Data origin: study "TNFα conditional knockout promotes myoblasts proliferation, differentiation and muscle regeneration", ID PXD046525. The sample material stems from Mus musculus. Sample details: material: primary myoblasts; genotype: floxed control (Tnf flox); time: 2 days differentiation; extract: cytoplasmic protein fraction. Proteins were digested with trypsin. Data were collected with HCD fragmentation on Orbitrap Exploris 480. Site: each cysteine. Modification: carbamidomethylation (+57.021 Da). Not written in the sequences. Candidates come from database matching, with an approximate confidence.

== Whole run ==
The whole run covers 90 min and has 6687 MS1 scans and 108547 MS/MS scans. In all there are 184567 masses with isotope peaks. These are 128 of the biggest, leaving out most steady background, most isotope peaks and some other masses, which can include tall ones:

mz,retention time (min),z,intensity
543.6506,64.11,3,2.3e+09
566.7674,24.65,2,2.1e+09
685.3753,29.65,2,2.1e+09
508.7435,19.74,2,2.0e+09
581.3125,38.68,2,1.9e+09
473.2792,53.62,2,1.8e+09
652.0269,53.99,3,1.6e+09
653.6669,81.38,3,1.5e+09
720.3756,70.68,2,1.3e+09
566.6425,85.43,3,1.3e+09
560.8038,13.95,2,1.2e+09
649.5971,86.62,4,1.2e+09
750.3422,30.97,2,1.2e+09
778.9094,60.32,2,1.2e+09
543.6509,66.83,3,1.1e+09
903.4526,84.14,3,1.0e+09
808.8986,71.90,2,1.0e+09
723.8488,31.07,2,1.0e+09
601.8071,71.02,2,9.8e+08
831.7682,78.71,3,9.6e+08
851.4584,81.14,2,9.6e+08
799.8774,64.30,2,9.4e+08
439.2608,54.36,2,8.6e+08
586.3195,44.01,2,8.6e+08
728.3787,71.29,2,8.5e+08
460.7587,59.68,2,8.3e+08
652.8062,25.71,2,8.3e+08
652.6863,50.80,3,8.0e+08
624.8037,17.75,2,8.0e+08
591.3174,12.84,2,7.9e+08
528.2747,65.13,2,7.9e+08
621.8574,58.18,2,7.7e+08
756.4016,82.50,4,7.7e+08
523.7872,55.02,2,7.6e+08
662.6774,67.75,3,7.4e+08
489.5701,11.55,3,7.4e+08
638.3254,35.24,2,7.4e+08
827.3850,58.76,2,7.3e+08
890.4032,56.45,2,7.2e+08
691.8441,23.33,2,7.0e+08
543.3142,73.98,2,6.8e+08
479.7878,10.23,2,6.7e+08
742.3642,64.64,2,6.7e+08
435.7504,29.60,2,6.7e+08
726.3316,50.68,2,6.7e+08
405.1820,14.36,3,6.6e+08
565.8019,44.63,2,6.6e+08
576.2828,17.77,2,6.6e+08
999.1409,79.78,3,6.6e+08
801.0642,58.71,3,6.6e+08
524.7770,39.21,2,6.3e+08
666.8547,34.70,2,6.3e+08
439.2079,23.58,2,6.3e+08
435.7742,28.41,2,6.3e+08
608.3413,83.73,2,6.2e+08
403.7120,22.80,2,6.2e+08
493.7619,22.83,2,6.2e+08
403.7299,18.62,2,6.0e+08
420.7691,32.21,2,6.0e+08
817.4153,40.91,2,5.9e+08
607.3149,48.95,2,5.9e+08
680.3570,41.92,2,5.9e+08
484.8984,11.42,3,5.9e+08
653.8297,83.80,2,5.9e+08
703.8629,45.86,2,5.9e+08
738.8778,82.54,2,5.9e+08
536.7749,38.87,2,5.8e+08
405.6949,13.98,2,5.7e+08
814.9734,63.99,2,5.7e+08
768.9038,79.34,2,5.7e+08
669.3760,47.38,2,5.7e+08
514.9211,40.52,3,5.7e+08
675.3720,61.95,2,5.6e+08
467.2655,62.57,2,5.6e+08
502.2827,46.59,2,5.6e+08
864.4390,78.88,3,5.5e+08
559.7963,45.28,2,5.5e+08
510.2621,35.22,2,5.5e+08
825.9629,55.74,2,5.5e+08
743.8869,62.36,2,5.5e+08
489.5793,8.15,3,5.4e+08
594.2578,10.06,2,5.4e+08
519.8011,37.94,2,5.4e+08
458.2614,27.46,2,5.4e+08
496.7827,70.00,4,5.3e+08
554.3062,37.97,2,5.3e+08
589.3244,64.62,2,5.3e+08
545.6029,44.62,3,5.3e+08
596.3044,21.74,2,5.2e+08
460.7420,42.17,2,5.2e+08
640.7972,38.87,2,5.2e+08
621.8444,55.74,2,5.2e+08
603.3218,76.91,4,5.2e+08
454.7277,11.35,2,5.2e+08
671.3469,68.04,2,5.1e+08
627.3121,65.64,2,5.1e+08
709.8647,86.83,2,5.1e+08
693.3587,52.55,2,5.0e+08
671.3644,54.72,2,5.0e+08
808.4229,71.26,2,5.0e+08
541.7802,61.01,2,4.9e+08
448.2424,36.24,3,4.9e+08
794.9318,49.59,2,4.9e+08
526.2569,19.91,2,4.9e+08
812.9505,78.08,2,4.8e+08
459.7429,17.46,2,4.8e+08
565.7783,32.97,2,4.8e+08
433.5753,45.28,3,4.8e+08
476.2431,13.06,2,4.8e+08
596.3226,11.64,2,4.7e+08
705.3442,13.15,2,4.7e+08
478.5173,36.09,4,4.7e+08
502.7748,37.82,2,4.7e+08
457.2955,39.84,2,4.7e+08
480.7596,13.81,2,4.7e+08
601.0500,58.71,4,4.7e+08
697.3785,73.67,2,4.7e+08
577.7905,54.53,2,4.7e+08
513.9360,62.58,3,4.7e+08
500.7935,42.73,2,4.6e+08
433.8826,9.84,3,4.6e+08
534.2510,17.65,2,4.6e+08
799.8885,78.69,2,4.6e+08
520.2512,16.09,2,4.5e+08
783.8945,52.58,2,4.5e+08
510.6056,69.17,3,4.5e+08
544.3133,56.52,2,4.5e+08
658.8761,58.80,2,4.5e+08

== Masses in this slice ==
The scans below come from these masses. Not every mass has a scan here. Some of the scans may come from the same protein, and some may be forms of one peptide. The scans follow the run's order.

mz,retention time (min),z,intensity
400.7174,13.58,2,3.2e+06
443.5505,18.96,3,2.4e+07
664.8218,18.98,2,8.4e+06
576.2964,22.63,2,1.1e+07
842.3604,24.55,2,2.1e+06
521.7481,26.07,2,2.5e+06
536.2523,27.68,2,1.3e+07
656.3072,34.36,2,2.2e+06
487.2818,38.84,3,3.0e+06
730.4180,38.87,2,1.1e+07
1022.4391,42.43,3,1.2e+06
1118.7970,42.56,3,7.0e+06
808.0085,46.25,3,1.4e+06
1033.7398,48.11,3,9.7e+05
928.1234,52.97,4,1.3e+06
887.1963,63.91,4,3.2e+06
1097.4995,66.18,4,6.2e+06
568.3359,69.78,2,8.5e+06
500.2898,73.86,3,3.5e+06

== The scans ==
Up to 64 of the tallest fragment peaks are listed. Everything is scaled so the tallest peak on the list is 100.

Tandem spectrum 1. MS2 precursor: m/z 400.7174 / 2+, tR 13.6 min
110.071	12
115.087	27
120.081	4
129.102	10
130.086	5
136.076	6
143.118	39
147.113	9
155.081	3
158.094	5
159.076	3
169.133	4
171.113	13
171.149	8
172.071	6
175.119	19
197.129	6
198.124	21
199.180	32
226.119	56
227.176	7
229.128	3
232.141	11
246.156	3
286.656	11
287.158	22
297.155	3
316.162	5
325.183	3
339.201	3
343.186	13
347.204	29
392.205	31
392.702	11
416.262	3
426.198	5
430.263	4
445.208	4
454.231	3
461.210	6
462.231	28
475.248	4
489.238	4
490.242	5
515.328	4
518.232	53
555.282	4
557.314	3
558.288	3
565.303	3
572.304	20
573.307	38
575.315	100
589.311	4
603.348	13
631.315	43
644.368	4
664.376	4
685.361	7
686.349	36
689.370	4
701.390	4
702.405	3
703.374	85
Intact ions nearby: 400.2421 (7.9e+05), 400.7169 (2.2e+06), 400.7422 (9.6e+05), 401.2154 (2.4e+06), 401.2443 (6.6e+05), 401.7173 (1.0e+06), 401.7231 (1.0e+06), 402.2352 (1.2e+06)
Ion assignments:
175.119: y1
246.156: y2
347.204: y3
462.231: y4
575.315: y5
703.374: y6
226.119: b2
339.201: b3
454.231: b4
555.282: b5
158.094: y1-NH3
229.128: y2-NH3
445.208: y4-NH3
558.288: y5-NH3
685.361: y6-H2O
686.349: y6-NH3
343.186: y6-H2O²⁺
198.124: a2
392.205: precursor-NH3²⁺
ID: PQLDTAR
Est. probability: 99%
Runners-up: none

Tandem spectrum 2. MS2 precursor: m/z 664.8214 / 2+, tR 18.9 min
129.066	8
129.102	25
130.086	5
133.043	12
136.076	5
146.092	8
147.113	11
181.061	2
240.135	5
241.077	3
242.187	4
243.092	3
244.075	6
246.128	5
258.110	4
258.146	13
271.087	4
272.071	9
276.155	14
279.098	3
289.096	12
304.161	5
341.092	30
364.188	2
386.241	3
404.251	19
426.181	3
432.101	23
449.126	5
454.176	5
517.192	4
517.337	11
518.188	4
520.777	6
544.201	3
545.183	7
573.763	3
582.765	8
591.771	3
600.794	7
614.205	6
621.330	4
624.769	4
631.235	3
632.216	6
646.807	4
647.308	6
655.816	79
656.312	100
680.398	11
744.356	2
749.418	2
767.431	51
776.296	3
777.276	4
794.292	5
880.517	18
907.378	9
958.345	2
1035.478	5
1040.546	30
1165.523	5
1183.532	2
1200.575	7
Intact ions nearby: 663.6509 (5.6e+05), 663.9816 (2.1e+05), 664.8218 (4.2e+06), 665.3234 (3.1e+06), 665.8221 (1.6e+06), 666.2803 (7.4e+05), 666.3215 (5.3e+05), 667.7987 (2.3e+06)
Ion assignments:
147.113: y1
276.155: y2
404.251: y3
517.337: y4
680.398: y5
767.431: y6
880.517: y7
1040.546: y8
520.777: y8²⁺
1200.575: y9
600.794: y9²⁺
289.096: b2
449.126: b3
591.771: b9²⁺
129.102: y1-H2O
130.086: y1-NH3
258.146: y2-H2O
386.241: y3-H2O
749.418: y6-H2O
271.087: b2-H2O
272.071: b2-NH3
432.101: b3-NH3
544.201: b4-H2O
545.183: b4-NH3
631.235: b5-H2O
632.216: b5-NH3
794.292: b6-H2O
907.378: b7-H2O
1035.478: b8-H2O
582.765: b9-H2O²⁺
655.816: precursor-H2O²⁺
656.312: precursor-NH3²⁺
242.187: int(LK)
364.188: int(ISY)
133.043: C(cam) immonium
136.076: Y immonium
ID: QCCISYLKEK
Est. probability: 99%
Runners-up: none

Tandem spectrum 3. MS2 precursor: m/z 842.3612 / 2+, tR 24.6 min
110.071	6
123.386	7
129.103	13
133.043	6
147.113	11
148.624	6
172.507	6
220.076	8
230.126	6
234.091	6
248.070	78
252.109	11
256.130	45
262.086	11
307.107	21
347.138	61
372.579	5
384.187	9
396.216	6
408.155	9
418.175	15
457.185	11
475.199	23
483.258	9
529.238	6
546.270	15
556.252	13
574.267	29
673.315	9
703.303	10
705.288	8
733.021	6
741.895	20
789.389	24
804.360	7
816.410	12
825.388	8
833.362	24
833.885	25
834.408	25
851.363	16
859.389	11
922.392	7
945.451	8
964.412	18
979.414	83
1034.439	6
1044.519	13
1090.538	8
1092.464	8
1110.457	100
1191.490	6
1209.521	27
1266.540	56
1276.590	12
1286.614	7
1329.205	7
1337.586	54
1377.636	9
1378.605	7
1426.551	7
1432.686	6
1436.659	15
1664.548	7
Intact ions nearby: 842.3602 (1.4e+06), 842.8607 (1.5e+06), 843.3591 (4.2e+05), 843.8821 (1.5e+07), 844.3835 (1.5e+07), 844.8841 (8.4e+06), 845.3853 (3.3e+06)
Ion assignments:
307.107: y3
408.155: y4
851.363: y8
922.392: y9
979.414: y10
1110.457: y11
1209.521: y12
1266.540: y13
1337.586: y14
1436.659: y15
248.070: b2
347.138: b3
418.175: b4
475.199: b5
574.267: b6
833.362: b9
1377.636: b14
1092.464: y11-H2O
457.185: b5-H2O
556.252: b6-H2O
220.076: a2
546.270: a6
234.091: int(TC-CO)
262.086: int(TC)
133.043: C(cam) immonium
ID: SCVAGVMGAKEGETCGA
Est. probability: 99%
Runners-up: none

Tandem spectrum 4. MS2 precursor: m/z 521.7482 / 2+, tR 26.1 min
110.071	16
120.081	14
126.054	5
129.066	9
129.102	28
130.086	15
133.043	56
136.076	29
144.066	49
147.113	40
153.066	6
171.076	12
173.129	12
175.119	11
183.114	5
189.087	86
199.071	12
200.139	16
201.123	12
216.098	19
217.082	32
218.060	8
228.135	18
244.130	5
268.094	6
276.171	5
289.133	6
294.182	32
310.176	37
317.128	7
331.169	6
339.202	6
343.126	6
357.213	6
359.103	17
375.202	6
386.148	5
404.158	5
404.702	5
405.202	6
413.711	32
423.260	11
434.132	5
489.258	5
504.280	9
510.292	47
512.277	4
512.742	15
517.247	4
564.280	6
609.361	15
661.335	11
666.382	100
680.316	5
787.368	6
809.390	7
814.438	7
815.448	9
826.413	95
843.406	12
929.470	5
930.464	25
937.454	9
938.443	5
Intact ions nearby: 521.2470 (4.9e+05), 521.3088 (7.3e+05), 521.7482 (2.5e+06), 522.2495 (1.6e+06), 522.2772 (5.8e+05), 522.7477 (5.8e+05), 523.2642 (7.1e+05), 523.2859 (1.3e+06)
Ion assignments:
147.113: y1
310.176: y2
423.260: y3
510.292: y4
609.361: y5
666.382: y6
826.413: y7
413.711: y7²⁺
217.082: b2
434.132: b4
129.102: y1-H2O
130.086: y1-NH3
809.390: y7-NH3
404.702: y7-H2O²⁺
199.071: b2-H2O
359.103: b3-H2O
189.087: a2
512.742: precursor-H2O²⁺
173.129: int(SL-CO)
183.114: int(SL-H2O)
201.123: int(SL)
218.060: int(CG)
244.130: int(GVS)
317.128: int(CGV)
357.213: int(GVSL)
404.158: int(CGVS)
133.043: C(cam) immonium
136.076: Y immonium
ID: DTCGVSLYK
Est. probability: 99%
Runners-up: none

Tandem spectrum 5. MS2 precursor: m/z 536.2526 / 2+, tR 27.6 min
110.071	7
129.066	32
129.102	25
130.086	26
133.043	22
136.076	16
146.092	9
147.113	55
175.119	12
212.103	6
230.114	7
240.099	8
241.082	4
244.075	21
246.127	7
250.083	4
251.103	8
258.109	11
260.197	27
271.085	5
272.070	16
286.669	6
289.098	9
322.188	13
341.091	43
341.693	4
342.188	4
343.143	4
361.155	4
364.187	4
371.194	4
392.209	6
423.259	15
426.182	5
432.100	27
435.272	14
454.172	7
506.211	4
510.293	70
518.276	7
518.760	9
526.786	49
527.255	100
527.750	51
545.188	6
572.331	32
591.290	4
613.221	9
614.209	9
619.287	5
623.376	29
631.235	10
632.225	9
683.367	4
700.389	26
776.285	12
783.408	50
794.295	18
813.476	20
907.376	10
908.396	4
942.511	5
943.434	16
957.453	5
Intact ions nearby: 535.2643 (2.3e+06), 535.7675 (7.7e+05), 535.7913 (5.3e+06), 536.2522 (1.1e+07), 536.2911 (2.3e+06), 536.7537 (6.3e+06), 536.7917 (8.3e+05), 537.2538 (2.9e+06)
Compared with scan 2, the neutral mass is about 257.14 Da lighter. Shared peaks include scan 2's b2 and y1. Shifted by that mass: scan 2's y4 to 260.197 (y2 here), y5 to 423.259 (y3 here), y6 to 510.293 (y4 here), y7 to 623.376 (y5 here), y8 to 783.408 (y6 here).
Ion assignments:
147.113: y1
260.197: y2
423.259: y3
510.293: y4
623.376: y5
783.408: y6
392.209: y6²⁺
943.434: y7
289.098: b2
129.102: y1-H2O
130.086: y1-NH3
271.085: b2-H2O
272.070: b2-NH3
432.100: b3-NH3
545.188: b4-NH3
631.235: b5-H2O
794.295: b6-H2O
907.376: b7-H2O
251.103: int(SY)
343.143: int(CIS-H2O)
361.155: int(CIS)
364.187: int(ISY)
133.043: C(cam) immonium
136.076: Y immonium
ID: QCCISYLK
Est. probability: 99%
Runners-up: none
Further peaks fit a co-eluting peptide: QEIQHLFR, 2+, precursor 535.79. Ions: y1 175.119, b2 258.109, y2 322.188, b3 371.194, y3 435.272, y4 572.331, y5 700.389, y6 813.476, y7 942.511

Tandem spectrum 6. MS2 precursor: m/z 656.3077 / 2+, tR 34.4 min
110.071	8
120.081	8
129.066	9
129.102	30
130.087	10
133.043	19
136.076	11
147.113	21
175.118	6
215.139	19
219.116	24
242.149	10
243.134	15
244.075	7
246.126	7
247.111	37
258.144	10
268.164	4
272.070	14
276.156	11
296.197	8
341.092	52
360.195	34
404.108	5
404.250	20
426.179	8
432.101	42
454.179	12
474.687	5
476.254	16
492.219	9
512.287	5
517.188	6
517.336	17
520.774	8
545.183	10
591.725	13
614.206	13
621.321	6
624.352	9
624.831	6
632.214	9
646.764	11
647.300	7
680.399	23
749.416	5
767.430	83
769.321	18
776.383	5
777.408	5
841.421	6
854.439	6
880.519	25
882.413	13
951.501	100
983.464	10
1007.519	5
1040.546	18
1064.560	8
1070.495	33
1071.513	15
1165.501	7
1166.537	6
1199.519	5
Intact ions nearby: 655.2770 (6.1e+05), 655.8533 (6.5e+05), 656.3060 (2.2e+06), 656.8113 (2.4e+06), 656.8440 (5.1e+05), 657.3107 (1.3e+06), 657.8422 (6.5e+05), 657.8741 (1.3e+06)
Against scan 2, the neutral mass is about 17.03 Da lighter. Shared peaks include that scan's y2, y3, y4, y5, y6, y7, y8 and y8²⁺. Shifted by that mass: scan 2's b2 to 272.070, b3 to 432.101.
Ion assignments:
147.113: y1
276.156: y2
404.250: y3
517.336: y4
680.399: y5
767.430: y6
880.519: y7
1040.546: y8
520.774: y8²⁺
272.070: b2
432.101: b3
545.183: b4
632.214: b5
1165.501: b9
129.102: y1-H2O
130.087: y1-NH3
258.144: y2-H2O
749.416: y6-H2O
614.206: b5-H2O
244.075: a2
404.108: a3
517.188: a4
647.300: precursor-H2O²⁺
133.043: C(cam) immonium
136.076: Y immonium
ID: [Gln->pyro-Glu]-QCCISYLKEK
Est. probability: 99%
Runners-up: none

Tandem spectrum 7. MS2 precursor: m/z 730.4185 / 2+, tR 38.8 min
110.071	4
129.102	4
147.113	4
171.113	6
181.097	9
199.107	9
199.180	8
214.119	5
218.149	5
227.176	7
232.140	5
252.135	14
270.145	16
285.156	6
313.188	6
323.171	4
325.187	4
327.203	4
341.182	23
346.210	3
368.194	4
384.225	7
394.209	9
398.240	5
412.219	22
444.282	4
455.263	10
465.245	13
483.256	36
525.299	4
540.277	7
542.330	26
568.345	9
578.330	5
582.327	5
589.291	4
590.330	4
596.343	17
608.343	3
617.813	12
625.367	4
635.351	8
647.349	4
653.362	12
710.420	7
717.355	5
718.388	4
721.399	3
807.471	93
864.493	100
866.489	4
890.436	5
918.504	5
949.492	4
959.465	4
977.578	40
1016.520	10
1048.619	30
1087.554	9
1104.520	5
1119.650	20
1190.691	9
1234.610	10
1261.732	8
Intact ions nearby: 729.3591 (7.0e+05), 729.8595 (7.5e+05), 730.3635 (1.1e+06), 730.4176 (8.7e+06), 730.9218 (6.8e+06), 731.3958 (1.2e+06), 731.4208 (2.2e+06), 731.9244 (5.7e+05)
Ion assignments:
147.113: y1
218.149: y2
346.210: y3
542.330: y5
710.420: y7
807.471: y8
864.493: y9
977.578: y10
1048.619: y11
1119.650: y12
1190.691: y13
1261.732: y14
199.107: b2
270.145: b3
341.182: b4
412.219: b5
483.256: b6
596.343: b7
653.362: b8
918.504: b11
129.102: y1-H2O
525.299: y5-NH3
181.097: b2-H2O
252.135: b3-H2O
323.171: b4-H2O
394.209: b5-H2O
465.245: b6-H2O
578.330: b7-H2O
635.351: b8-H2O
171.113: a2
313.188: a4
384.225: a5
455.263: a6
568.345: a7
625.367: a8
214.119: int(AAA)
285.156: int(AAAA)
325.187: int(PVQ)
327.203: int(AAAL)
590.330: int(PPAPVQ)
ID: PTAAAALGPPAPVQAK
Est. probability: 99%
Runners-up: none

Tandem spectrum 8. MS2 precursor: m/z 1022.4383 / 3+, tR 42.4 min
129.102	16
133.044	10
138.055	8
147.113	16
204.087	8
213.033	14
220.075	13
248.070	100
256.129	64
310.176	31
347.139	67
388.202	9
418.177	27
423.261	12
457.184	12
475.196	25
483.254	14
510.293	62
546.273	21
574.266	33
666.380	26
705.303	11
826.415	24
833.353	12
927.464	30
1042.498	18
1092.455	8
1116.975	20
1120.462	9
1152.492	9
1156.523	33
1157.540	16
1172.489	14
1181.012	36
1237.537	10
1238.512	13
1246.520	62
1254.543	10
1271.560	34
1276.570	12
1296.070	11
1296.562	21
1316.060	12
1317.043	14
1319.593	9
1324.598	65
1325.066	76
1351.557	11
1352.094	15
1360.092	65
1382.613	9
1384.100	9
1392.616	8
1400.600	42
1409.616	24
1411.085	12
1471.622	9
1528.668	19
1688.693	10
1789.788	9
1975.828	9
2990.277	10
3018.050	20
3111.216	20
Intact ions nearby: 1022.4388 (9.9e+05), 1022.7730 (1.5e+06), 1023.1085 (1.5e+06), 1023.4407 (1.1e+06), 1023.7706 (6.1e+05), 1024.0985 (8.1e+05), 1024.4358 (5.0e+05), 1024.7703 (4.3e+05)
Relative to scan 3, this peptide measures about 1381.59 Da heavier. The peaks in common include that scan's b2, b3, b4, b5, b6 and b9. Shifted by that mass: scan 3's y3 to 1688.693 (y15 here).
Ion assignments:
147.113: y1
310.176: y2
423.261: y3
510.293: y4
666.380: y6
826.415: y7
927.464: y8
1042.498: y9
1156.523: y10
1271.560: y11
1400.600: y12
1471.622: y13
1528.668: y14
1688.693: y15
1975.828: y18
1116.975: y20²⁺
1152.492: y21²⁺
1181.012: y22²⁺
1246.520: y23²⁺
1296.070: y24²⁺
1360.092: y26²⁺
1409.616: y27²⁺
248.070: b2
347.139: b3
418.177: b4
475.196: b5
574.266: b6
705.303: b7
833.353: b9
1276.570: b13
1120.462: b22²⁺
129.102: y1-H2O
1254.543: y11-NH3
1382.613: y12-H2O
1172.489: y22-NH3²⁺
1237.537: y23-H2O²⁺
1316.060: y25-NH3²⁺
1351.557: y26-NH3²⁺
457.184: b5-H2O
220.075: a2
546.273: a6
388.202: int(MGAK)
133.044: C(cam) immonium
1296.562: y24²⁺ isotope
ID: SCVAGVMGAKEGETCGAEDNDTCGVSLYK
Est. probability: 99%
Runners-up: none

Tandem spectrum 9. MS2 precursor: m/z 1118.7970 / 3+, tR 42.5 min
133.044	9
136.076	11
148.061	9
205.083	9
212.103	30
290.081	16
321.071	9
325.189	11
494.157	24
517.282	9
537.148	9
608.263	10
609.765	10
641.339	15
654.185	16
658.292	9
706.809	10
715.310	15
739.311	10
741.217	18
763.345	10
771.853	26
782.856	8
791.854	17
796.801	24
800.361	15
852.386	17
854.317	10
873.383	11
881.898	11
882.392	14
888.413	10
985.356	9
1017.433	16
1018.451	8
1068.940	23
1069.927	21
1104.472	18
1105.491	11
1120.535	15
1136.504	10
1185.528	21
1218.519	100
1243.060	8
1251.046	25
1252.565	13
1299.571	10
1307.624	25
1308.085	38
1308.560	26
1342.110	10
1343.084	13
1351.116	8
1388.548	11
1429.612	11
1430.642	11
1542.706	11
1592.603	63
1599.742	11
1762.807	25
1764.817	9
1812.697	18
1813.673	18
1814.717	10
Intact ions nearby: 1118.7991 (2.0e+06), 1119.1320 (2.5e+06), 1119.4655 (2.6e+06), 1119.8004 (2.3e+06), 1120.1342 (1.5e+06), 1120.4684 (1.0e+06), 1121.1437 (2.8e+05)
Ion assignments:
148.061: y1
205.083: y2
494.157: y4
654.185: y5
741.217: y6
854.317: y7
985.356: y8
1592.603: y13
796.801: y13²⁺
1812.697: y15
1068.940: y18²⁺
641.339: b6
888.413: b8
1017.433: b9
1104.472: b10
1218.519: b11
609.765: b11²⁺
658.292: b12²⁺
1429.612: b13
715.310: b13²⁺
1542.706: b14
771.853: b14²⁺
1599.742: b15
800.361: b15²⁺
1762.807: b16
881.898: b16²⁺
1185.528: b21²⁺
1251.046: b22²⁺
1351.116: b24²⁺
706.809: b13-NH3²⁺
763.345: b14-NH3²⁺
791.854: b15-NH3²⁺
873.383: b16-NH3²⁺
1342.110: b24-H2O²⁺
212.103: int(NP)
290.081: int(CE)
321.071: int(CC)
325.189: int(PNL)
537.148: int(SCCE)
608.263: int(PCNHV)
133.044: C(cam) immonium
136.076: Y immonium
882.392: b16²⁺ isotope
ID: VRAEGQSCESNPNLGYPCNHVMLSCCEGE
Est. probability: 99%
Runners-up: none

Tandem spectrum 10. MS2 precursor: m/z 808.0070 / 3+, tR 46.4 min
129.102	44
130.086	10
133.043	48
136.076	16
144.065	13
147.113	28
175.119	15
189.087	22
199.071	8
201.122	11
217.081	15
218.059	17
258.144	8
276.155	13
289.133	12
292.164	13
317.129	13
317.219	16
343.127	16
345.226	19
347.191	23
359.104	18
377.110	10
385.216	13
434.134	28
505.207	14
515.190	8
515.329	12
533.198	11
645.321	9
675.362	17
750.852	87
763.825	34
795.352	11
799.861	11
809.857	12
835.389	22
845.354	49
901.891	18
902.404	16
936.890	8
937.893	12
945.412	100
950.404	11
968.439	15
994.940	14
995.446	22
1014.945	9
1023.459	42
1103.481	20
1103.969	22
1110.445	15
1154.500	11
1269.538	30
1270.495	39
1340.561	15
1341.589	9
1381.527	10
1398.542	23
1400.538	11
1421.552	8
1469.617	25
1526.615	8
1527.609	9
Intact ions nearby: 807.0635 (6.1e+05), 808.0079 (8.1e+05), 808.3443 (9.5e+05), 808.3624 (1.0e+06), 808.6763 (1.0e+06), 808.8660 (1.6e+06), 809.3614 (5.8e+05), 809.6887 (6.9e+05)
Compared with scan 4, this peptide measures about 1379.52 Da heavier. Recurring here: scan 4's b2 and b4. Moved by the same mass, divided by the ion's charge: that scan's y1 to 1526.615 (y12 here), y7²⁺ to 1103.481 (y18²⁺ here).
Ion assignments:
175.119: y1
345.226: y3
515.329: y5
675.362: y6
835.389: y7
950.404: y8
1110.445: y9
1270.495: y10
1398.542: y11
1526.615: y12
763.825: y12²⁺
845.354: y13²⁺
901.891: y14²⁺
945.412: y15²⁺
994.940: y16²⁺
1023.459: y17²⁺
1103.481: y18²⁺
217.081: b2
377.110: b3
434.134: b4
533.198: b5
1381.527: y11-NH3
936.890: y15-NH3²⁺
1014.945: y17-NH3²⁺
199.071: b2-H2O
359.104: b3-H2O
515.190: b5-H2O
189.087: a2
505.207: a5
201.122: int(SL)
218.059: int(CG)
292.164: int(YK)
317.129: int(CGV)
133.043: C(cam) immonium
136.076: Y immonium
995.446: y16²⁺ isotope
1527.609: y12 isotope
ID: DTCGVSLYKQCCDCCGLGLR
Est. probability: 99%
Runners-up: none

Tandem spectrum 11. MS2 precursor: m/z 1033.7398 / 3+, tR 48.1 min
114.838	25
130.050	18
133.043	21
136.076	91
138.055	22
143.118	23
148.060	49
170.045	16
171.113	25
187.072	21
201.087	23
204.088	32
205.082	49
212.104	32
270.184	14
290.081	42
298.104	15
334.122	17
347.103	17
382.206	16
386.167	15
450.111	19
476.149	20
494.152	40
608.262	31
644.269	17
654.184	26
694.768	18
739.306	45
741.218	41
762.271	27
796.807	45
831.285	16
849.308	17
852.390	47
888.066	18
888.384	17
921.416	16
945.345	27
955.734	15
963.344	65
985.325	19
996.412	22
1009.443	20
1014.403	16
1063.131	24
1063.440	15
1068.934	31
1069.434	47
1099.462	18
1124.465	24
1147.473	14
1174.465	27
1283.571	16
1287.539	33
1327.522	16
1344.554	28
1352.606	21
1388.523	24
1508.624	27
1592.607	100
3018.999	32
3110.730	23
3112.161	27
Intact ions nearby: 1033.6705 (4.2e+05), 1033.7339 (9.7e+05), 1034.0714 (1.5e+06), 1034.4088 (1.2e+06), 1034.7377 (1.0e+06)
Compared with scan 9, the neutral mass is about 255.17 Da lighter. Shared peaks include that scan's y1, y2, y4, y5, y6, y13, y13²⁺ and y18²⁺. Moved by the same mass: that scan's b6 to 386.167 (b4 here), b9 to 762.271 (b7 here), b10 to 849.308 (b8 here), b11 to 963.344 (b9 here), b13 to 1174.465 (b11 here).
Ion assignments:
148.060: y1
205.082: y2
334.122: y3
494.152: y4
654.184: y5
741.218: y6
985.325: y8
1592.607: y13
796.807: y13²⁺
1068.934: y18²⁺
201.087: b2
386.167: b4
762.271: b7
849.308: b8
963.344: b9
1174.465: b11
1287.539: b12
1344.554: b13
130.050: y1-H2O
187.072: y2-H2O
476.149: y4-H2O
831.285: b8-H2O
945.345: b9-H2O
1327.522: b13-NH3
143.118: int(LG-CO)
171.113: int(LG)
212.104: int(NP)
290.081: int(CE)
347.103: int(CEG)
382.206: int(PNLG)
450.111: int(CCE)
608.262: int(PCNHV)
739.306: int(PCNHVM)
133.043: C(cam) immonium
136.076: Y immonium
1069.434: y18²⁺ isotope
ID: AEGQSCESNPNLGYPCNHVMLSCCEGE
Est. probability: 99%
Runners-up: none

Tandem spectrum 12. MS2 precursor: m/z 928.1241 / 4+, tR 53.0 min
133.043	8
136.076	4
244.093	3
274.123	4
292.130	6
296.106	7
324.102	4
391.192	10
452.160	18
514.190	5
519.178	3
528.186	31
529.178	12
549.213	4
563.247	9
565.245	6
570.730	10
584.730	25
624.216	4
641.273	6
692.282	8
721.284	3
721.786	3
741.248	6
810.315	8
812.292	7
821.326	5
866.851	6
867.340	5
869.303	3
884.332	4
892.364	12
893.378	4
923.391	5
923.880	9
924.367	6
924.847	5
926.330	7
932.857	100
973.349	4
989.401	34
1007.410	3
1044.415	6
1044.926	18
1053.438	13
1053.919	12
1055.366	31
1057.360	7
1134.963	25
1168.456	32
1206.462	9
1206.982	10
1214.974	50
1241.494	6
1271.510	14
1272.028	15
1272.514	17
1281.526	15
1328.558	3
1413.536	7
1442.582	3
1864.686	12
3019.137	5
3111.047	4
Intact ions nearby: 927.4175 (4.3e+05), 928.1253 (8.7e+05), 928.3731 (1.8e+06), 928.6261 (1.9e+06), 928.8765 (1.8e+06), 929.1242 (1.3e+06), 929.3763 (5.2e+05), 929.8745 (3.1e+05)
Ion assignments:
391.192: y3
563.247: y5
692.282: y6
821.326: y7
892.364: y8
1007.410: y9
1241.494: y11
1413.536: y13
884.332: y16²⁺
1864.686: y17
932.857: y17²⁺
989.401: y18²⁺
1053.438: y19²⁺
1134.963: y20²⁺
1214.974: y21²⁺
810.315: y21³⁺
1271.510: y22²⁺
741.248: b6
812.292: b7
869.303: b8
926.330: b9
1055.366: b10
528.186: b10²⁺
1168.456: b11
584.730: b11²⁺
1281.526: b12
641.273: b12²⁺
721.284: b13²⁺
866.851: b15²⁺
923.391: b16²⁺
1044.415: y19-H2O²⁺
1044.926: y19-NH3²⁺
1206.462: y21-NH3²⁺
519.178: b10-H2O²⁺
923.880: precursor-NH3⁴⁺
244.093: int(DAG)
274.123: int(IC)
292.130: int(YQ)
296.106: int(CY-CO)
324.102: int(CY)
452.160: int(CYQ)
565.245: int(ICYQ)
624.216: int(PGCHGN[Deamidated])
133.043: C(cam) immonium
136.076: Y immonium
721.786: b13²⁺ isotope
ID: ACHCPDAGGELICYQLPGCHGN[Deamidated]FSDAEEGDSER
Est. probability: 98%
Runners-up: none

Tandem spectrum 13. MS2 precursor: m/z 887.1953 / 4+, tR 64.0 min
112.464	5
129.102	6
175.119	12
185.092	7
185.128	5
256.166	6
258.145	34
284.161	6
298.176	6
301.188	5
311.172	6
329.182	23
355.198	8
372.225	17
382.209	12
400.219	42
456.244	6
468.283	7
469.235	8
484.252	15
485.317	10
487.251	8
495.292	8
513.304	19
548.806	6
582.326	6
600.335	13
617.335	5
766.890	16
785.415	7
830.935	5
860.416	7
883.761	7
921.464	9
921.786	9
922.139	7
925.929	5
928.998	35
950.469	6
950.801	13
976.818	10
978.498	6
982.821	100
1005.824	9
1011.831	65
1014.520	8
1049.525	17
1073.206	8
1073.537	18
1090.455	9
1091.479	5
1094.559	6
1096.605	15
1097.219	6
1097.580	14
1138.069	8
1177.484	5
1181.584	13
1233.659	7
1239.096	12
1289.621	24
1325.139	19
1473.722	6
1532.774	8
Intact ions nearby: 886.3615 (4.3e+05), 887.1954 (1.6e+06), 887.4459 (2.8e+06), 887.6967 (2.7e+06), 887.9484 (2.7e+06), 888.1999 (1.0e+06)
Ion assignments:
175.119: y1
484.252: y4
785.415: y7
1096.605: y10
548.806: y10²⁺
1233.659: y11
617.335: y11²⁺
1532.774: y14
766.890: y14²⁺
830.935: y15²⁺
928.998: y17²⁺
1094.559: y20²⁺
1138.069: y21²⁺
1181.584: y22²⁺
1239.096: y23²⁺
1289.621: y24²⁺
1325.139: y25²⁺
883.761: y25³⁺
921.464: y26³⁺
950.469: y27³⁺
1473.722: y28²⁺
982.821: y28³⁺
1011.831: y29³⁺
1049.525: y30³⁺
1073.206: y31³⁺
258.145: b3
329.182: b4
400.219: b5
513.304: b6
600.335: b7
311.172: b4-H2O
382.209: b5-H2O
495.292: b6-H2O
582.326: b7-H2O
301.188: a4
372.225: a5
185.092: int(SP)
185.128: int(LA)
256.166: int(LAA)
298.176: int(LSP)
950.801: y27³⁺ isotope
1073.537: y31³⁺ isotope
ID: SGLAALSPSLATDSSSEDPVKPSDHPTLSTLPPDR
Est. probability: 99%
Runners-up: none

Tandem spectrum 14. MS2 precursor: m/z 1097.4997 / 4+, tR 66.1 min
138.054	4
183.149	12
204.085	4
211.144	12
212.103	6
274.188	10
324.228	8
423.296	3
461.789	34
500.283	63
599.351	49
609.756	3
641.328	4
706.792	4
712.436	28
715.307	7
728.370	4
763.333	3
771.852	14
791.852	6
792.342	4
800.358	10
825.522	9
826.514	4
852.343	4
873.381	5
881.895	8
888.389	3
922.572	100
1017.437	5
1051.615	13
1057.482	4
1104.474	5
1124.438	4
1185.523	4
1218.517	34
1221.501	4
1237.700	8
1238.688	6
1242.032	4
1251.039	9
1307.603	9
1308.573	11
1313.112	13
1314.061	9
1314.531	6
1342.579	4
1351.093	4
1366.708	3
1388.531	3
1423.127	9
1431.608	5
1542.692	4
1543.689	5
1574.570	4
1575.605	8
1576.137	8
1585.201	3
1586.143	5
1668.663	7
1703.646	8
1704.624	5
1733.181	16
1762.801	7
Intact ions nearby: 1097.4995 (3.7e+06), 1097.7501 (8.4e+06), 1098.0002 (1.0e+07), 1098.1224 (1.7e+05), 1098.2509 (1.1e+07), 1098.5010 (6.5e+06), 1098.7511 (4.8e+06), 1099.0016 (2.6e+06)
Against scan 9, the neutral mass is about 1032.60 Da heavier. Recurring here: scan 9's b14, b14²⁺, b15²⁺, b16, b16²⁺, b21²⁺, b22²⁺ and b24²⁺. Moved by the same mass, divided by the ion's charge: scan 9's y2 to 1237.700 (y11 here), y13²⁺ to 1313.112 (y22²⁺ here).
Ion assignments:
274.188: y2
500.283: y4
599.351: y5
712.436: y6
825.522: y7
922.572: y8
461.789: y8²⁺
1051.615: y9
1237.700: y11
1366.708: y12
1313.112: y22²⁺
1423.127: y24²⁺
1585.201: y27²⁺
641.328: b6
728.370: b7
888.389: b8
1017.437: b9
1104.474: b10
1218.517: b11
609.756: b11²⁺
715.307: b13²⁺
1542.692: b14
771.852: b14²⁺
800.358: b15²⁺
1762.801: b16
881.895: b16²⁺
1185.523: b21²⁺
1251.039: b22²⁺
1307.603: b23²⁺
1351.093: b24²⁺
1668.663: b29²⁺
1733.181: b30²⁺
706.792: b13-NH3²⁺
763.333: b14-NH3²⁺
791.852: b15-NH3²⁺
873.381: b16-NH3²⁺
1242.032: b22-H2O²⁺
1342.579: b24-NH3²⁺
183.149: int(PL-CO)
211.144: int(PL)
212.103: int(NP)
324.228: int(PLI)
423.296: int(PLIV)
1543.689: b14 isotope
ID: VRAEGQSCESNPNLGYPCNHVMLSCCEGEEPLIVPEVR
Est. probability: 99%
Runners-up: none

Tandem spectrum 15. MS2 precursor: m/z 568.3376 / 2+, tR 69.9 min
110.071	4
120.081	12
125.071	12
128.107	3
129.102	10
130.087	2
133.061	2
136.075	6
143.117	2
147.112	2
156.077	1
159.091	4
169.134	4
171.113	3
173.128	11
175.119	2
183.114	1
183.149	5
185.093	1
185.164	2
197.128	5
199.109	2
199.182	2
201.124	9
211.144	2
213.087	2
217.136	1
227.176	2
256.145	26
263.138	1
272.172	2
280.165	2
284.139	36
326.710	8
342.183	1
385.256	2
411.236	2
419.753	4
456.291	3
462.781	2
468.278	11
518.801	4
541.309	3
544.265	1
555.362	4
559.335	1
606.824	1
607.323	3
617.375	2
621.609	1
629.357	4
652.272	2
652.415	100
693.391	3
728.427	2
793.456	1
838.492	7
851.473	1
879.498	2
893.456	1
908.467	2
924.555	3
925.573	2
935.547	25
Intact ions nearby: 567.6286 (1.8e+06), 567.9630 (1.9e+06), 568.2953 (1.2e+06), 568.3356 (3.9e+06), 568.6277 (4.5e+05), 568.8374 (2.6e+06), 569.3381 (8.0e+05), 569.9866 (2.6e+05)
Ion assignments:
175.119: y1
272.172: y2
385.256: y3
456.291: y4
555.362: y5
652.415: y6
326.710: y6²⁺
838.492: y7
419.753: y7²⁺
935.547: y8
468.278: y8²⁺
518.801: y9²⁺
201.124: b2
411.236: y7-NH3²⁺
183.114: b2-H2O
280.165: b3-H2O
173.128: a2
559.335: precursor-H2O²⁺
143.117: int(VA-CO)
169.134: int(PV-CO)
171.113: int(VA)
183.149: int(LP-CO)
197.128: int(PV)
199.109: int(TP)
211.144: int(LP)
256.145: int(PW-CO)
284.139: int(PW)
159.091: W immonium
ID: VTPWPVALPR
Est. probability: 99%
Runners-up: none

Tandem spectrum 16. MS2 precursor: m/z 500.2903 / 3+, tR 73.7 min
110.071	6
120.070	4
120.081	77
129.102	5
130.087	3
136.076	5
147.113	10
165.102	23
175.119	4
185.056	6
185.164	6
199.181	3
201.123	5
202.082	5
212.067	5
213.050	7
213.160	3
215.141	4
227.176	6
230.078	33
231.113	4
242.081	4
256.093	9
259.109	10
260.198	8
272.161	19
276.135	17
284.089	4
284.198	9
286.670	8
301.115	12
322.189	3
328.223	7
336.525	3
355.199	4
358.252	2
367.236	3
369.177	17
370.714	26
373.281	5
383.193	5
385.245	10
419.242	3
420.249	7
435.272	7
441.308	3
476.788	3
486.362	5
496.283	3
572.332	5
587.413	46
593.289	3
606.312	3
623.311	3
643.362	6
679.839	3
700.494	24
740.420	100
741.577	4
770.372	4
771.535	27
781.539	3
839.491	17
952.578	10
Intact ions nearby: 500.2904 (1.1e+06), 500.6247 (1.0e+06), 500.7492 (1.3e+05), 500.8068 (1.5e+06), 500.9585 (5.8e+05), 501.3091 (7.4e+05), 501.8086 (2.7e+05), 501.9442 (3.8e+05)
Ion assignments:
175.119: y1
322.189: y2
435.272: y3
572.332: y4
286.670: y4²⁺
643.362: y5
740.420: y6
370.714: y6²⁺
839.491: y7
420.249: y7²⁺
952.578: y8
476.788: y8²⁺
276.135: b2
259.109: b2-NH3
185.164: int(LV-CO)
199.181: int(LL-CO)
213.160: int(LV)
227.176: int(LL)
272.161: int(TGL)
284.198: int(GLL)
385.245: int(TGLL)
419.242: int(PAHI)
110.071: H immonium
120.081: F immonium
ID: FQTGLLVPAHIFR
Est. probability: 99%
Runners-up: none

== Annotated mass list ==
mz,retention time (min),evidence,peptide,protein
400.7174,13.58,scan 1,PQLDTAR,Fbln2
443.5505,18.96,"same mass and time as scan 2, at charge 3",QCCISYLKEK,Fbln2
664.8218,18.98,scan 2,QCCISYLKEK,Fbln2
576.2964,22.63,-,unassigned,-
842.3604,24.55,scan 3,SCVAGVMGAKEGETCGA,Fbln2
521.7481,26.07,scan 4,DTCGVSLYK,Fbln2
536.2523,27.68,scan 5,QCCISYLK,Fbln2
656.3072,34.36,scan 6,[Gln->pyro-Glu]-QCCISYLKEK,Fbln2
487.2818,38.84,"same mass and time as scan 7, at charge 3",PTAAAALGPPAPVQAK,Fbln2
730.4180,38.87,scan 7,PTAAAALGPPAPVQAK,Fbln2
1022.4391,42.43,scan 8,SCVAGVMGAKEGETCGAEDNDTCGVSLYK,Fbln2
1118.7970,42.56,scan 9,VRAEGQSCESNPNLGYPCNHVMLSCCEGE,Fbln2
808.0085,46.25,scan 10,DTCGVSLYKQCCDCCGLGLR,Fbln2
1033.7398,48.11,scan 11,AEGQSCESNPNLGYPCNHVMLSCCEGE,Fbln2
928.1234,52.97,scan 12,ACHCPDAGGELICYQLPGCHGN[Deamidated]FSDAEEGDSER,Fbln2
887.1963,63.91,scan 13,SGLAALSPSLATDSSSEDPVKPSDHPTLSTLPPDR,Fbln2
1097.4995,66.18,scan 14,VRAEGQSCESNPNLGYPCNHVMLSCCEGEEPLIVPEVR,Fbln2
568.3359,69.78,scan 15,VTPWPVALPR,Fbln2
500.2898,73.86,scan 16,FQTGLLVPAHIFR,Fbln2

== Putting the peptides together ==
- Scans 1, 2, 3, 4, 5, 6, 7, 8, 9, 10, 11, 12, 13, 14, 15 and 16: 15 peptides of Fibulin-2 (Fbln2, P37889). These scans cover residues 158-190, 238-263, 348-382, 468-555, 641-647 and 1130-1142 of its 1221 residues.